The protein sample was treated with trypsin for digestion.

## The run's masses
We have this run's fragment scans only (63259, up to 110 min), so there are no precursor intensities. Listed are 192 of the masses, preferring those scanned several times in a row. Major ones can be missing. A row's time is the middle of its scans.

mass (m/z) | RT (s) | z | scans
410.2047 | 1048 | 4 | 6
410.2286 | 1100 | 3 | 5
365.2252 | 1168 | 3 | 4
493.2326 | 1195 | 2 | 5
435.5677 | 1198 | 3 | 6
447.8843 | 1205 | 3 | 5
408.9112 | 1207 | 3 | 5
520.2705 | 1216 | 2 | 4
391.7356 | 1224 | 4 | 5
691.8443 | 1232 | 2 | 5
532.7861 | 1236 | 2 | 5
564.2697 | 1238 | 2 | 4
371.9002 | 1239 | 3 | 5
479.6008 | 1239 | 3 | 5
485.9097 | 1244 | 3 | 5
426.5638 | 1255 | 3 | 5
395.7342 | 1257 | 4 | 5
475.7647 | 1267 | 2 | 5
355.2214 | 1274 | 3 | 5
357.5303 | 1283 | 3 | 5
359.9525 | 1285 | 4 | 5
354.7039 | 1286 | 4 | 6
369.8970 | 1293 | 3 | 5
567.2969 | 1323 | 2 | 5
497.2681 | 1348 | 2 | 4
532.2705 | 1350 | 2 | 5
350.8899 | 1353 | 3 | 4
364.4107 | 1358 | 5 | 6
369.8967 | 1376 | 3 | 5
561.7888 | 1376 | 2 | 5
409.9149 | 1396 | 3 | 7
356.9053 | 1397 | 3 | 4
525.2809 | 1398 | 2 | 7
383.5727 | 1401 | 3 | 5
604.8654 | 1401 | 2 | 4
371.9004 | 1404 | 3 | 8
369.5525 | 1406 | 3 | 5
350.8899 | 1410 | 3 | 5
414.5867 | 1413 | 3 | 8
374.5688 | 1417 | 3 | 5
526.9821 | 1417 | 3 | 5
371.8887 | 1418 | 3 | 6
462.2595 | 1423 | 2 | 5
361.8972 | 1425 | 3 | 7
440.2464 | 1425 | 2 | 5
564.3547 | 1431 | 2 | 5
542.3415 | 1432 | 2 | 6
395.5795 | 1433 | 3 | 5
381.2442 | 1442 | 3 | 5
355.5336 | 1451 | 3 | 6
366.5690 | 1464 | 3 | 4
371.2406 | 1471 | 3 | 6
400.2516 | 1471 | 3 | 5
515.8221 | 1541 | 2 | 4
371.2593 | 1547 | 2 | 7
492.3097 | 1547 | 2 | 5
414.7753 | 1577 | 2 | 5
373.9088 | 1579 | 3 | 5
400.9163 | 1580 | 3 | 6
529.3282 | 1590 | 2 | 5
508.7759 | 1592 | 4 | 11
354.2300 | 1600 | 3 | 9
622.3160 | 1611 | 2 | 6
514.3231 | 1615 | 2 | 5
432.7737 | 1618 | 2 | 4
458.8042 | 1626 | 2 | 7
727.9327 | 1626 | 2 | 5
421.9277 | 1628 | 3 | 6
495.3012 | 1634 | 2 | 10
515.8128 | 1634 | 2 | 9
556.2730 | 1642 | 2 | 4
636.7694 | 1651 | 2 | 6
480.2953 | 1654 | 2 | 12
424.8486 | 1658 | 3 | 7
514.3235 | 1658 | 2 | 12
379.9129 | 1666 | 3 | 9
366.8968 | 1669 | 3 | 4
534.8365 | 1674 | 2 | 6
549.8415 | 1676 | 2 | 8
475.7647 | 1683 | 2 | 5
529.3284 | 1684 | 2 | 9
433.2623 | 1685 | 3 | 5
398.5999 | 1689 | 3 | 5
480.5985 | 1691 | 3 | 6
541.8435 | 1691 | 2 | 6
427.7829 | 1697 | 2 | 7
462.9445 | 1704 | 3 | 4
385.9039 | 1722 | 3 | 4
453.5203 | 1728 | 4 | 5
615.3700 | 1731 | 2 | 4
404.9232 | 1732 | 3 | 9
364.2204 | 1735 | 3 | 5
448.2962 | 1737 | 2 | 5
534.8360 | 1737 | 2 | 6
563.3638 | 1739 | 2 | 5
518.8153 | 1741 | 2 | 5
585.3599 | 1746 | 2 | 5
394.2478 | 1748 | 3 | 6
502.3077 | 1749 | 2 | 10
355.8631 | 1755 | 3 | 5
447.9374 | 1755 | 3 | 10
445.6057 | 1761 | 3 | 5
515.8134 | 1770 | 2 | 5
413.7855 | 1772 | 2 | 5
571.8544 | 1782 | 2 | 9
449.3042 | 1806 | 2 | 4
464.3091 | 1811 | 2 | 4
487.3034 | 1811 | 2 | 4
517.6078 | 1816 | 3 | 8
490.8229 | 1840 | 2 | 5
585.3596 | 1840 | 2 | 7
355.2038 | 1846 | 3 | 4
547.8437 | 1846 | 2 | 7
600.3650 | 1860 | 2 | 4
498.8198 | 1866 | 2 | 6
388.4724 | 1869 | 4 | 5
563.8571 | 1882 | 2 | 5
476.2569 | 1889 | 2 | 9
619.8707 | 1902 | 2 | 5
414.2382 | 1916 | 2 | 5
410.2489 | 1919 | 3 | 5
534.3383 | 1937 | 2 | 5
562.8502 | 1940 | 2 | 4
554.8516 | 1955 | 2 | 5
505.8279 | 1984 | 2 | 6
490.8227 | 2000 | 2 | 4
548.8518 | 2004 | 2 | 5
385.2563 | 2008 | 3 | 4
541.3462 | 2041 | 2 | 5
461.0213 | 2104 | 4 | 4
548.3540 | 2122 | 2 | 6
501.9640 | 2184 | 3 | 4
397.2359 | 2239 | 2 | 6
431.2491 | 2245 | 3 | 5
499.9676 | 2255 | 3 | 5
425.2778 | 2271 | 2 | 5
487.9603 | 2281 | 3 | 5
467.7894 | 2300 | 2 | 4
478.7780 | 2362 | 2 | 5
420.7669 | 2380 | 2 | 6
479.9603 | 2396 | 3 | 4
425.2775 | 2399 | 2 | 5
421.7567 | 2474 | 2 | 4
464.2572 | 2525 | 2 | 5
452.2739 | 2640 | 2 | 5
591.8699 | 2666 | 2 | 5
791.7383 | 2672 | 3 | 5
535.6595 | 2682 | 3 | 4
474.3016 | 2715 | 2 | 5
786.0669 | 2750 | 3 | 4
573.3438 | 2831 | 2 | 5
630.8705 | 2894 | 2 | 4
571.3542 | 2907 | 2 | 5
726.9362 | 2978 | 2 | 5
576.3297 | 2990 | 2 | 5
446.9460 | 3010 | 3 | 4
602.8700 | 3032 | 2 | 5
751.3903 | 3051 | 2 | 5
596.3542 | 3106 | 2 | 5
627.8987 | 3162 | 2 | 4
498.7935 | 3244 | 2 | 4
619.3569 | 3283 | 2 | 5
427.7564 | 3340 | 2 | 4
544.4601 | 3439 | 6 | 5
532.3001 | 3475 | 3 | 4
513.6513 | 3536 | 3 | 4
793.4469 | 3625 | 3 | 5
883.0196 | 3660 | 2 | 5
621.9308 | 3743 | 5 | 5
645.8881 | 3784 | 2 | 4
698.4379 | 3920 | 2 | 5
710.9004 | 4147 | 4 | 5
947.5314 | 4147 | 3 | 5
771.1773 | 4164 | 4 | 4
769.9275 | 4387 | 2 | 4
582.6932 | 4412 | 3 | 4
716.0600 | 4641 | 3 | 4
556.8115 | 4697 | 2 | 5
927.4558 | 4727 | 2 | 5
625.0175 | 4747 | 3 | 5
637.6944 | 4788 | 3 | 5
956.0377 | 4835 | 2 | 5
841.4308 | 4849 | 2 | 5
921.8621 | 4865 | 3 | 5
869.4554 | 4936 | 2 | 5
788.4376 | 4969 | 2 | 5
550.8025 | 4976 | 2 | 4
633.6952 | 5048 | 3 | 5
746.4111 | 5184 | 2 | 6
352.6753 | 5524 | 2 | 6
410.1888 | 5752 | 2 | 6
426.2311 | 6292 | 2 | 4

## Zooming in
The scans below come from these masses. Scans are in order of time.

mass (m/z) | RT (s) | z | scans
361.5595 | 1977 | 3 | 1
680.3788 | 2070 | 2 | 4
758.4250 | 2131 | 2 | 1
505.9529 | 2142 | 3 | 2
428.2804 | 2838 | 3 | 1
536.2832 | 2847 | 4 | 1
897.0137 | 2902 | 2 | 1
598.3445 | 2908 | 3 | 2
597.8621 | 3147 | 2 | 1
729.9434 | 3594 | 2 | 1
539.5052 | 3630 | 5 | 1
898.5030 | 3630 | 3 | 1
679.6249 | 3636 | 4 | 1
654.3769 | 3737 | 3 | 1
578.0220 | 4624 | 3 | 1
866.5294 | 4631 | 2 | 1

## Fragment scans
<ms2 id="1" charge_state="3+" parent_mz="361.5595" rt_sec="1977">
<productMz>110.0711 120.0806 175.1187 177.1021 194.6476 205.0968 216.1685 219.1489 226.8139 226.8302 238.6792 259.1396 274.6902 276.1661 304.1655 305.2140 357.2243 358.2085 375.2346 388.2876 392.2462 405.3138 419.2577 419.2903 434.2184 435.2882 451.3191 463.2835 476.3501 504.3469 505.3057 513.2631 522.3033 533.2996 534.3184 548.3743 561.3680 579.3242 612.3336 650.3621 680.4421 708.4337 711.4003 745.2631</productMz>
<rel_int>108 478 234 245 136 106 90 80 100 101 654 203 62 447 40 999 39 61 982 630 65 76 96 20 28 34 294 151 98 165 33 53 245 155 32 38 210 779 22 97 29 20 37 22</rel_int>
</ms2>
Peaks accounted for:
175.1187 y1+
276.1661 y2+
375.2346 y3+
522.3033 y4+
579.3242 y5+
650.3621 y6+
504.3469 b2+
561.3680 b3+
708.4337 b4+
259.1396 y2-NH3+
357.2243 y3-H2O+
358.2085 y3-NH3+
405.3138 a1+
476.3501 a2+
680.4421 a4+
177.1021 GF-CO internal
205.0968 GF internal
304.1655 GFV internal
120.0806 imm F
305.2140 intact tag
Putative IDs: {"K[TMTpro]AGFVTR": "very high, 98%"}

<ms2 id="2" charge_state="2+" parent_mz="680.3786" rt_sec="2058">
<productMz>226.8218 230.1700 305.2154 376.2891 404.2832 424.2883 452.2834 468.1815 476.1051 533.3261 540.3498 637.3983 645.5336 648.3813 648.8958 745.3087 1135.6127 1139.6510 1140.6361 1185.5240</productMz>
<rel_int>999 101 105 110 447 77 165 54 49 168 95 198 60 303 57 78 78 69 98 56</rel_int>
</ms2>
Peaks accounted for: nothing assigned
Putative IDs: no reliable match

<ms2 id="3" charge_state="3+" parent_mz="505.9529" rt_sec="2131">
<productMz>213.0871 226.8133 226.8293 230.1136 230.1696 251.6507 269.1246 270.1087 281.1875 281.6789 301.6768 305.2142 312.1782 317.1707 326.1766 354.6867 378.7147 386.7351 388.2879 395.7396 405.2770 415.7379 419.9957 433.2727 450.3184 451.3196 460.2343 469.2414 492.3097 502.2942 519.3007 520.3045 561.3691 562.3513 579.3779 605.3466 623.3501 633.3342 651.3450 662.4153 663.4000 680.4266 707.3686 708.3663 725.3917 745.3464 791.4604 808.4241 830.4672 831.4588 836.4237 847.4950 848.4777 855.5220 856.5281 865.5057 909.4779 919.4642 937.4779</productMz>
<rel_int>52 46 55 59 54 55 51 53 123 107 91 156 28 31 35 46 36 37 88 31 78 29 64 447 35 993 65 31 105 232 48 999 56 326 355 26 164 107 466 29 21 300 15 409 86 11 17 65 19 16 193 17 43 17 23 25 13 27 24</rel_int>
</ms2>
Peaks accounted for:
451.3196 y1+
579.3779 y2+
680.4266 y3+
865.5057 y5+
433.2727 b1+
520.3045 b2+
651.3450 b3+
708.3663 b4+
836.4237 b5+
937.4779 b6+
561.3691 y2-H2O+
562.3513 y2-NH3+
281.6789 y2-NH3++
662.4153 y3-H2O+
663.4000 y3-NH3+
791.4604 y4-NH3+
395.7396 y4-H2O++
847.4950 y5-H2O+
848.4777 y5-NH3+
502.2942 b2-H2O+
633.3342 b3-H2O+
919.4642 b6-H2O+
405.2770 a1+
492.3097 a2+
623.3501 a3+
909.4779 a6+
230.1136 QT internal
305.2142 intact tag
Putative IDs: {"[TMTpro]-QSMGQTQK[TMTpro]": "very high, 99%"}

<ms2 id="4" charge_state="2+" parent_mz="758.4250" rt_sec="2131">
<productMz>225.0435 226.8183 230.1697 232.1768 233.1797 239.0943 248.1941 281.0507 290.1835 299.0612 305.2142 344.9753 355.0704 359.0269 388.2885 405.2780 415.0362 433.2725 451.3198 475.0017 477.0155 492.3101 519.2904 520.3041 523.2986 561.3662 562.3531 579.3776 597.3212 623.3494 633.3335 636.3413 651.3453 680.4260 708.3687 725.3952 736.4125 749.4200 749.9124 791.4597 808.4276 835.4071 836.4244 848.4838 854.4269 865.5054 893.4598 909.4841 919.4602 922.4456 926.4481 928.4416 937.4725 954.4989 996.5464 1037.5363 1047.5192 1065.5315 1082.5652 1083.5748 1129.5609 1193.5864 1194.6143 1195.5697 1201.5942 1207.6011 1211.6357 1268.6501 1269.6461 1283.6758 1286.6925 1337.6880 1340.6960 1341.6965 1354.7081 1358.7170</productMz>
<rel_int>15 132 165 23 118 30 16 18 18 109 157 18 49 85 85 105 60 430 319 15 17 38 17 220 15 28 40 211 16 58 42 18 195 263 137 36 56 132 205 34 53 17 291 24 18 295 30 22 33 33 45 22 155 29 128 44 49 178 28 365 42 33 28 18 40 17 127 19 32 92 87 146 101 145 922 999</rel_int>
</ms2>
The same neutral mass as scan 3, in a different charge state and at about the same time. The peaks in common include scan 3's b3+, b4+, b5+, b6+, y1+, y2+, y3+ and y5+.
Peaks accounted for:
451.3198 y1+
579.3776 y2+
680.4260 y3+
865.5054 y5+
996.5464 y6+
1083.5748 y7+
433.2725 b1+
520.3041 b2+
651.3453 b3+
708.3687 b4+
836.4244 b5+
937.4725 b6+
1065.5315 b7+
561.3662 y2-H2O+
562.3531 y2-NH3+
791.4597 y4-NH3+
848.4838 y5-NH3+
633.3335 b3-H2O+
919.4602 b6-H2O+
1047.5192 b7-H2O+
405.2780 a1+
492.3101 a2+
623.3494 a3+
808.4276 a5+
1037.5363 a7+
749.4200 p-H2O++
749.9124 p-NH3++
305.2142 intact tag
Putative IDs: {"[TMTpro]-QSMGQTQK[TMTpro]": "very high, 99%"}

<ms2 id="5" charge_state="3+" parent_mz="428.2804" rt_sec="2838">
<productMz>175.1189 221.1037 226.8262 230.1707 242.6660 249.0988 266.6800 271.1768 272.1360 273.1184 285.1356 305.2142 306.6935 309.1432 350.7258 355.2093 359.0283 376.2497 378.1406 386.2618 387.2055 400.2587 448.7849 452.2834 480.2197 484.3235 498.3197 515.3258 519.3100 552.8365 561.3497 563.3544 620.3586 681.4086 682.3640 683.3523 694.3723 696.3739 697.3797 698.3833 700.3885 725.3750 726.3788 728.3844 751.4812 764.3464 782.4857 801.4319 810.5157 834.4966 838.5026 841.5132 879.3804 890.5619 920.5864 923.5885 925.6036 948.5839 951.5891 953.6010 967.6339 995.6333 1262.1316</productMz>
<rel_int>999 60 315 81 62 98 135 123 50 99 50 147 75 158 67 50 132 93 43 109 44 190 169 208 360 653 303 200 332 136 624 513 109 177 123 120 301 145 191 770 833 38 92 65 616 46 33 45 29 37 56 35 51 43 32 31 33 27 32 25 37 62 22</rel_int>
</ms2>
Peaks accounted for:
175.1189 y1+
484.3235 y4+
242.6660 y4++
751.4812 y7+
376.2497 b1+
266.6800 b2++
350.7258 b4++
400.2587 b5++
448.7849 b6++
995.6333 b7+
498.3197 b7++
271.1768 y2-NH3+
890.5619 y8-NH3+
515.3258 b2-NH3+
306.6935 b3-NH3++
782.4857 b5-NH3+
967.6339 a7+
305.2142 intact tag
Putative IDs: {"[TMTpro]-ARPAVPVIR": "very high, 99%"}

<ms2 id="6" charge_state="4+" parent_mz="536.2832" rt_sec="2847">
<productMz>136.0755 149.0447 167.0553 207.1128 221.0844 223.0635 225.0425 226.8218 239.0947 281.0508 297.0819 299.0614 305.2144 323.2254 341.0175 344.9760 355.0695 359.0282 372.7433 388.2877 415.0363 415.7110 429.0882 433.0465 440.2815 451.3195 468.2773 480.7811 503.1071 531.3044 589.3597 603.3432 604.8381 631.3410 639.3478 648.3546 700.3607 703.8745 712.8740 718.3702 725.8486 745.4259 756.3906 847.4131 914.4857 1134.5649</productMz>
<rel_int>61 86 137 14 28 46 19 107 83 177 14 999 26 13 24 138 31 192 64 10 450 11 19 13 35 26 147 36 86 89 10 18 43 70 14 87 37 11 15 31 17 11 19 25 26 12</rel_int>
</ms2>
Peaks accounted for:
372.7433 y3++
480.7811 y5++
531.3044 y6++
604.8381 y7++
648.3546 y8++
712.8740 y9++
756.3906 y10++
468.2773 b1+
631.3410 b2+
718.3702 b3+
847.4131 b4+
639.3478 y8-H2O++
703.8745 y9-H2O++
700.3607 b3-H2O+
440.2815 a1+
603.3432 a2+
136.0755 imm Y
305.2144 intact tag
Putative IDs: {"[TMTpro]-YYSESFTTDHK[TMTpro]R": "very high, 99%"}

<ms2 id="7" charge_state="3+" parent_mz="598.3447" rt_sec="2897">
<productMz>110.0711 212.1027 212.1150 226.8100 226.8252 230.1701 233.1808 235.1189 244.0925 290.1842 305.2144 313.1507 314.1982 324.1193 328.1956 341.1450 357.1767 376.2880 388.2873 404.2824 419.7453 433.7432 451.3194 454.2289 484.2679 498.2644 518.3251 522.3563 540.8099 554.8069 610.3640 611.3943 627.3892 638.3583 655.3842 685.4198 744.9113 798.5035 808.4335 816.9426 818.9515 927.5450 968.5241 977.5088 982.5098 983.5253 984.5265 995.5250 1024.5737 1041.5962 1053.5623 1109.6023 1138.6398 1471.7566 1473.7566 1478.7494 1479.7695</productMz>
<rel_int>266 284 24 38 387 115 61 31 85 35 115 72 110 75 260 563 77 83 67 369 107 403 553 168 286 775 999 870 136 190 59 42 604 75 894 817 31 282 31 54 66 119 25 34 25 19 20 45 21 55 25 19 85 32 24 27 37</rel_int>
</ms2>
Peaks accounted for:
451.3194 y1+
522.3563 y2+
685.4198 y3+
798.5035 y4+
927.5450 y5+
1041.5962 y6+
1138.6398 y7+
638.3583 y8++
404.2824 b1+
518.3251 b2+
655.3842 b3+
328.1956 b3++
433.7432 b5++
995.5250 b6+
498.2644 b6++
554.8069 b7++
977.5088 b6-H2O+
376.2880 a1+
627.3892 a3+
212.1027 PN internal
235.1189 HP internal
244.0925 NE internal
341.1450 PNE internal
357.1767 NEL internal
454.2289 PNEL internal
110.0711 imm H
305.2144 intact tag
Putative IDs: {"[TMTpro]-VNHPNELYAK[TMTpro]": "very high, 99%"}

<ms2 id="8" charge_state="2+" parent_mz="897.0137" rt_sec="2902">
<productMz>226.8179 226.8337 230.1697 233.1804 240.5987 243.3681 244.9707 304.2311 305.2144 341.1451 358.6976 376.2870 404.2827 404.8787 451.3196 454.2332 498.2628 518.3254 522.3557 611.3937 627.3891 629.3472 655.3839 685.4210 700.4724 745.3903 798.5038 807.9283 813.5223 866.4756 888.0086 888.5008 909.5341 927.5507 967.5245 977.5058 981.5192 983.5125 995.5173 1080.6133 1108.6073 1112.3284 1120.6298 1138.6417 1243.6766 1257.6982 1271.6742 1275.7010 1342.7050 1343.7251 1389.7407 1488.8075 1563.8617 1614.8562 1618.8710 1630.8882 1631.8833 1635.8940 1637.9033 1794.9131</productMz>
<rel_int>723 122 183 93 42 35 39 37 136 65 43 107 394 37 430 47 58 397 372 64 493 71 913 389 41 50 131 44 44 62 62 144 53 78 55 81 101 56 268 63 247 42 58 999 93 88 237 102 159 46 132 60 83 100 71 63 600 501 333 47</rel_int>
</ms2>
Same neutral mass as scan 7, at another charge and at about the same time. Shared peaks include scan 7's b6+, b6++, y1+, y2+, y3+, y4+, y5+ and y7+.
Peaks accounted for:
451.3196 y1+
522.3557 y2+
685.4210 y3+
798.5038 y4+
927.5507 y5+
1138.6417 y7+
1275.7010 y8+
1389.7407 y9+
404.2827 b1+
518.3254 b2+
655.3839 b3+
866.4756 b5+
995.5173 b6+
498.2628 b6++
1108.6073 b7+
1271.6742 b8+
1342.7050 b9+
909.5341 y5-H2O+
1120.6298 y7-H2O+
1257.6982 y8-H2O+
629.3472 y8-H2O++
977.5058 b6-H2O+
376.2870 a1+
627.3891 a3+
967.5245 a6+
1080.6133 a7+
1243.6766 a8+
888.0086 p-H2O++
888.5008 p-NH3++
341.1451 PNE internal
305.2144 intact tag
Putative IDs: {"[TMTpro]-VNHPNELYAK[TMTpro]": "very high, 99%"}

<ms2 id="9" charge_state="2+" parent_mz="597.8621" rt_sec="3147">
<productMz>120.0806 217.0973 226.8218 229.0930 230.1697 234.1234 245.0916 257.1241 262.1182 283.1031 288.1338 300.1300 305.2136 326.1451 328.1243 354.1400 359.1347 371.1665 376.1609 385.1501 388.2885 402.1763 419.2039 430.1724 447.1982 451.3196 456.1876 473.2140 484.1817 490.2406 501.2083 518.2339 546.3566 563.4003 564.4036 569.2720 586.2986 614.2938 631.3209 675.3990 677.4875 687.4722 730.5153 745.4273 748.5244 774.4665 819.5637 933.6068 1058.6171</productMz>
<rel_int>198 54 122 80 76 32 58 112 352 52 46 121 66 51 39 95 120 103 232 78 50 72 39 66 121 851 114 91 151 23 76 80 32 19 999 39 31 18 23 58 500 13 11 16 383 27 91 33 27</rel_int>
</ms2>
Peaks accounted for:
451.3196 y1+
564.4036 y2+
677.4875 y3+
748.5244 y4+
819.5637 y5+
933.6068 y6+
262.1182 b2+
376.1609 b3+
447.1982 b4+
518.2339 b5+
631.3209 b6+
730.5153 y4-H2O+
245.0916 b2-NH3+
359.1347 b3-NH3+
430.1724 b4-NH3+
501.2083 b5-NH3+
614.2938 b6-NH3+
234.1234 a2+
419.2039 a4+
490.2406 a5+
229.0930 NN internal
257.1241 NAA internal
300.1300 NNA internal
371.1665 NNAA internal
120.0806 imm F
305.2136 intact tag
Putative IDs: {"FNNAAIIK[TMTpro]": "very high, 99%"}

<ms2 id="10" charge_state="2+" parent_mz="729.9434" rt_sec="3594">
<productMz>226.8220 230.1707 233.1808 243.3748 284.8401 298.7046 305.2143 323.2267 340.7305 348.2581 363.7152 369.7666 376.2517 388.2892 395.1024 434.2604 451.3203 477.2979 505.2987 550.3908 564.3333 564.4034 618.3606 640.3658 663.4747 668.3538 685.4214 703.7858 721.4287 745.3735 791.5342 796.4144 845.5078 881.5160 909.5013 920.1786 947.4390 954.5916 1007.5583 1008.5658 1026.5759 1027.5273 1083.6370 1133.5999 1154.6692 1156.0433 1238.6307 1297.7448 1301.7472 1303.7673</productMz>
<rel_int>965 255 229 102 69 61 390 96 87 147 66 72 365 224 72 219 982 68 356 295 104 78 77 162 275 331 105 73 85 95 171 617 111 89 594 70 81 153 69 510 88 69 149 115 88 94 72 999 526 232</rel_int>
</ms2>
Peaks accounted for:
451.3203 y1+
550.3908 y2+
663.4747 y3+
791.5342 y4+
954.5916 y5+
1083.6370 y6+
376.2517 b1+
505.2987 b2+
668.3538 b3+
796.4144 b4+
909.5013 b5+
1008.5658 b6+
348.2581 a1+
477.2979 a2+
640.3658 a3+
721.4287 p-NH3++
305.2143 intact tag
Putative IDs: {"[TMTpro]-AEYQLVK[TMTpro]": "very high, 99%"}

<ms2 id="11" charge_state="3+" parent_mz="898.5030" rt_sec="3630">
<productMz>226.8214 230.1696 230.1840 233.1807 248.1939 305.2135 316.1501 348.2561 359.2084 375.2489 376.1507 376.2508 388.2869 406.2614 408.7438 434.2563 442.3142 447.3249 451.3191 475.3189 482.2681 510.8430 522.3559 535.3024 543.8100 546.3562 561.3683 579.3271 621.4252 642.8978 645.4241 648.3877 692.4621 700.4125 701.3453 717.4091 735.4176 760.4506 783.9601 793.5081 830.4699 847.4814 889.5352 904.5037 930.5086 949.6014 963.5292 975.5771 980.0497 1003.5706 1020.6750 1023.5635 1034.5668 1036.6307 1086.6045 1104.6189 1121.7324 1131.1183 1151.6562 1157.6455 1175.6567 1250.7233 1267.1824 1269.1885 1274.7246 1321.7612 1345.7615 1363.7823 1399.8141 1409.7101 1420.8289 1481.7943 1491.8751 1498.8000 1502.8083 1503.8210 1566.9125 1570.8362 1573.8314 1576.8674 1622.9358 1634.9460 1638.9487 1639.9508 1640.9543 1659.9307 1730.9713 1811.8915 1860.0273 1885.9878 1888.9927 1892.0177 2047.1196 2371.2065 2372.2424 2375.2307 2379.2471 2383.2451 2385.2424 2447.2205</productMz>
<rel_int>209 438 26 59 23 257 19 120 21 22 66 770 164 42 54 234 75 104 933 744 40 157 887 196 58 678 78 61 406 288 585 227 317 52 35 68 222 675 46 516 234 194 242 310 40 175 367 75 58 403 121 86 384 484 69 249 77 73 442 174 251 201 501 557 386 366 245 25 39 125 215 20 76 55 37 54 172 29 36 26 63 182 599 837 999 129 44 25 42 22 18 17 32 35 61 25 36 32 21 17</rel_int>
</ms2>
Peaks accounted for:
451.3191 y1+
442.3142 y2++
1020.6750 y3+
510.8430 y3++
1121.7324 y4+
561.3683 y4++
642.8978 y5++
1399.8141 y6+
700.4125 y6++
1659.9307 y8+
830.4699 y8++
1730.9713 y9+
1860.0273 y10+
930.5086 y10++
980.0497 y11++
1023.5635 y12++
434.2563 b1+
535.3024 b2+
648.3877 b3+
735.4176 b4+
963.5292 b6+
1034.5668 b7+
1409.7101 b10+
717.4091 b4-H2O+
406.2614 a1+
316.1501 SVE internal
376.1507 PYD internal
305.2135 intact tag
Putative IDs: {"[TMTpro]-ETISVEAPYDYTHK[TMTpro]K[TMTpro]": "very high, 99%"}

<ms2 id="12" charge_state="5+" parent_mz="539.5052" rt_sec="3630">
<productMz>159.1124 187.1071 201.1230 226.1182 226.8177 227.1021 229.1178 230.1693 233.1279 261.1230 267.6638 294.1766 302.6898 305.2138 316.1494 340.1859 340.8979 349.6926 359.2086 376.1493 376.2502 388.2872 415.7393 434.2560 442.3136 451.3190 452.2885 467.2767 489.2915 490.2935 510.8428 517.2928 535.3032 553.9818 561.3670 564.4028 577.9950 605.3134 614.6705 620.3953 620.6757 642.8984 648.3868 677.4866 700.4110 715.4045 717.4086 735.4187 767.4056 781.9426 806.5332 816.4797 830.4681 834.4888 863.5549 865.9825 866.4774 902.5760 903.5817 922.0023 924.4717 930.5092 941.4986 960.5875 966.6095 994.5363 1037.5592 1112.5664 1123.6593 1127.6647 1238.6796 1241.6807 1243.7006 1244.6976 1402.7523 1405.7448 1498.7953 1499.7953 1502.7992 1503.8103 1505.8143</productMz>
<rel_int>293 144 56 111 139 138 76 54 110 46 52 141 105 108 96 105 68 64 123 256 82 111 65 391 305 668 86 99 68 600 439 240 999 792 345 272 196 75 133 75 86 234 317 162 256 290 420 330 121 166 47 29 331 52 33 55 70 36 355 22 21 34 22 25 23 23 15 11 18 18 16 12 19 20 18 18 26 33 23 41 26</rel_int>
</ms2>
Same neutral mass as scan 11, in a different charge state and at about the same time. The peaks in common include that scan's y1+, y2++, y3++, y4++, y5++, y6++, y8++ and y10++.
Peaks accounted for:
451.3190 y1+
442.3136 y2++
510.8428 y3++
340.8979 y3+++
561.3670 y4++
642.8984 y5++
700.4110 y6++
467.2767 y6+++
781.9426 y7++
830.4681 y8++
553.9818 y8+++
865.9825 y9++
930.5092 y10++
620.6757 y10+++
434.2560 b1+
535.3032 b2+
648.3868 b3+
735.4187 b4+
834.4888 b5+
922.0023 y10-NH3++
517.2928 b2-H2O+
717.4086 b4-H2O+
816.4797 b5-H2O+
620.3953 a3+
159.1124 SV-CO internal
187.1071 SV internal
201.1230 IS internal
229.1178 VE internal
233.1279 PY-CO internal
261.1230 PY internal
316.1494 SVE internal
376.1493 PYD internal
305.2138 intact tag
866.4774 y9++ isotope
Putative IDs: {"[TMTpro]-ETISVEAPYDYTHK[TMTpro]K[TMTpro]": "very high, 99%"}

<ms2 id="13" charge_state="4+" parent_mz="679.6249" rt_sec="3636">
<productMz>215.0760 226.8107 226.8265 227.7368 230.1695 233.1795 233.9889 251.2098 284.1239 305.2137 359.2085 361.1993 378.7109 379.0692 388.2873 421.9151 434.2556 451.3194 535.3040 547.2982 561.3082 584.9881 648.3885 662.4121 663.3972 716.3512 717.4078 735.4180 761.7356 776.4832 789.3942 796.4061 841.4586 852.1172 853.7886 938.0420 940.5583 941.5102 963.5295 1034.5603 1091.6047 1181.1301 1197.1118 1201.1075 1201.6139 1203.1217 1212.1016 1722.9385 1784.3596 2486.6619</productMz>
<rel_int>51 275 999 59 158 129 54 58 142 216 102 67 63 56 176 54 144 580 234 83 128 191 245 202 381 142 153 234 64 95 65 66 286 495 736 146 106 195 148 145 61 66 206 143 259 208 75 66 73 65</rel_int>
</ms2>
Relative to scan 12, this peptide measures about 21.98 Da heavier. Shared peaks include that scan's b1+, b2+, b3+, b4+ and y1+. Moved by the same mass, divided by the ion's charge: scan 12's y8++ to 841.4586, y8+++ to 561.3082.
Peaks accounted for:
451.3194 y1+
841.4586 y8++
561.3082 y8+++
584.9881 y9+++
434.2556 b1+
535.3040 b2+
648.3885 b3+
735.4180 b4+
963.5295 b6+
1034.5603 b7+
717.4078 b4-H2O+
305.2137 intact tag
Putative IDs: {"[TMTpro]-ETISVEAPYDYTHK[TMTpro]K[TMTpro], carrying a sodium ion in place of a proton (+21.982 Da) at an undetermined site": "high, 90%"}

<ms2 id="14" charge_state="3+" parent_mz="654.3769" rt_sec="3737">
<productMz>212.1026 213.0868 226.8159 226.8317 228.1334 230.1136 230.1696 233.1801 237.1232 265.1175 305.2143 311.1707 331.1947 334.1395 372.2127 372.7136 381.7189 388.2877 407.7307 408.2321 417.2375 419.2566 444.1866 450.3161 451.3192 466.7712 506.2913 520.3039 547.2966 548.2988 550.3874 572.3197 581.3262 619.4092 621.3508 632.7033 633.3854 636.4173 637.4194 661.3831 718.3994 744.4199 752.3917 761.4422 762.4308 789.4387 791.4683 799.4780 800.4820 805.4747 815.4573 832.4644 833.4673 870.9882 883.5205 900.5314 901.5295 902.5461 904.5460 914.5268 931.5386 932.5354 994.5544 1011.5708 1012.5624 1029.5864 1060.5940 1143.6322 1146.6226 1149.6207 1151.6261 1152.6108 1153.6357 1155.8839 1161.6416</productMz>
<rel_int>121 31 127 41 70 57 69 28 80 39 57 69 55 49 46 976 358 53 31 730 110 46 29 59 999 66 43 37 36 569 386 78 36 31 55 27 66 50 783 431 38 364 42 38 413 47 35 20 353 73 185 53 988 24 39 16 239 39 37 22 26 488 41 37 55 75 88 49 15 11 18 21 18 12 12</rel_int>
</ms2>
Peaks accounted for:
451.3192 y1+
550.3874 y2+
637.4194 y3+
800.4820 y4+
901.5295 y5+
1029.5864 y6+
419.2566 b2+
548.2988 b3+
661.3831 b4+
762.4308 b5+
833.4673 b6+
932.5354 b7+
1060.5940 b8+
1161.6416 b9+
619.4092 y3-H2O+
883.5205 y5-H2O+
1011.5708 y6-H2O+
1012.5624 y6-NH3+
506.2913 y6-H2O++
744.4199 b5-H2O+
815.4573 b6-H2O+
914.5268 b7-H2O+
1143.6322 b9-H2O+
520.3039 a3+
633.3854 a4+
805.4747 a6+
904.5460 a7+
212.1026 QT-H2O internal
228.1334 VQ internal
230.1136 QT internal
237.1232 TY-CO internal
265.1175 TY internal
305.2143 intact tag
Putative IDs: {"[TMTpro]-GGEITAVQTYSVK[TMTpro]": "very high, 99%"}

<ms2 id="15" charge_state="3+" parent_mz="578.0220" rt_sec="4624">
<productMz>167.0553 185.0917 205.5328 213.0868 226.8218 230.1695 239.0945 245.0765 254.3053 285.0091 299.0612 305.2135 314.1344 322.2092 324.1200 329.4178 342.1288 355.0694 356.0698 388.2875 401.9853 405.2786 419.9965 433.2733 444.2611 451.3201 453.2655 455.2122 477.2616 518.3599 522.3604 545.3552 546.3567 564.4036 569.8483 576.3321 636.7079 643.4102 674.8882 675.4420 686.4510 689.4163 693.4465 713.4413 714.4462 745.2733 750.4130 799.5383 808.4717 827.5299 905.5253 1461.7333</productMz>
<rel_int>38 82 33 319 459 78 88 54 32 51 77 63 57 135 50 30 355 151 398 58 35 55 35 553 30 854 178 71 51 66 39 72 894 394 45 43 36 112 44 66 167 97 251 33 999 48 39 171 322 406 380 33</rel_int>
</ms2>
Peaks accounted for:
451.3201 y1+
564.4036 y2+
693.4465 y3+
808.4717 y4+
905.5253 y5+
453.2655 y5++
433.2733 b1+
546.3567 b2+
643.4102 b3+
714.4462 b4+
827.5299 b5+
675.4420 y3-H2O+
444.2611 y5-H2O++
405.2786 a1+
518.3599 a2+
686.4510 a4+
799.5383 a5+
185.0917 PD-CO internal
213.0868 PD internal
245.0765 DE internal
324.1200 PDE-H2O internal
342.1288 PDE internal
455.2122 LPDE internal
305.2135 intact tag
Putative IDs: {"[TMTpro]-QLPALPDELK[TMTpro]": "very high, 99%"}

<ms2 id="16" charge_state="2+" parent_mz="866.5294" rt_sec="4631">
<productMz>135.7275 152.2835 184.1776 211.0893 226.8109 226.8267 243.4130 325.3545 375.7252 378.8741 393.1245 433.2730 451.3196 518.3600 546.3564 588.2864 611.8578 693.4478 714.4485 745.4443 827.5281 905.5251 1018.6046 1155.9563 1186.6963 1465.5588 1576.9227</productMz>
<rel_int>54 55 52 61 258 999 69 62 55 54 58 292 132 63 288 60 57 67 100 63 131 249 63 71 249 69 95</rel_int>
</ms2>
Same neutral mass as scan 15, at another charge and at about the same time. Shared peaks include that scan's b1+, b2+, b4+, b5+, y1+, y3+ and y5+.
Peaks accounted for:
451.3196 y1+
693.4478 y3+
905.5251 y5+
1018.6046 y6+
1186.6963 y8+
433.2730 b1+
546.3564 b2+
714.4485 b4+
827.5281 b5+
518.3600 a2+
Putative IDs: {"[TMTpro]-QLPALPDELK[TMTpro]": "very high, 99%"}

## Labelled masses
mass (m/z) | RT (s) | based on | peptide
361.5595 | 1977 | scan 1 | K[TMTpro]AGFVTR
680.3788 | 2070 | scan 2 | unlabelled
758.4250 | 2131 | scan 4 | [TMTpro]-QSMGQTQK[TMTpro]
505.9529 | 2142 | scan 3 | [TMTpro]-QSMGQTQK[TMTpro]
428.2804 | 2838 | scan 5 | [TMTpro]-ARPAVPVIR
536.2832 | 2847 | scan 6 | [TMTpro]-YYSESFTTDHK[TMTpro]R
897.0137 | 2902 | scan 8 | [TMTpro]-VNHPNELYAK[TMTpro]
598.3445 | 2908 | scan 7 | [TMTpro]-VNHPNELYAK[TMTpro]
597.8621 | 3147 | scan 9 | FNNAAIIK[TMTpro]
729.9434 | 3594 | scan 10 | [TMTpro]-AEYQLVK[TMTpro]
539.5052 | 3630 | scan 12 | [TMTpro]-ETISVEAPYDYTHK[TMTpro]K[TMTpro]
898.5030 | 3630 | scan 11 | [TMTpro]-ETISVEAPYDYTHK[TMTpro]K[TMTpro]
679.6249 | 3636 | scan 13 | [TMTpro]-ETISVEAPYDYTHK[TMTpro]K[TMTpro] plus a sodium ion in place of a proton (+21.982 Da), site not determined
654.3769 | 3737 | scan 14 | [TMTpro]-GGEITAVQTYSVK[TMTpro]
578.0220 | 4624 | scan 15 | [TMTpro]-QLPALPDELK[TMTpro]
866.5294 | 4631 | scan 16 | [TMTpro]-QLPALPDELK[TMTpro]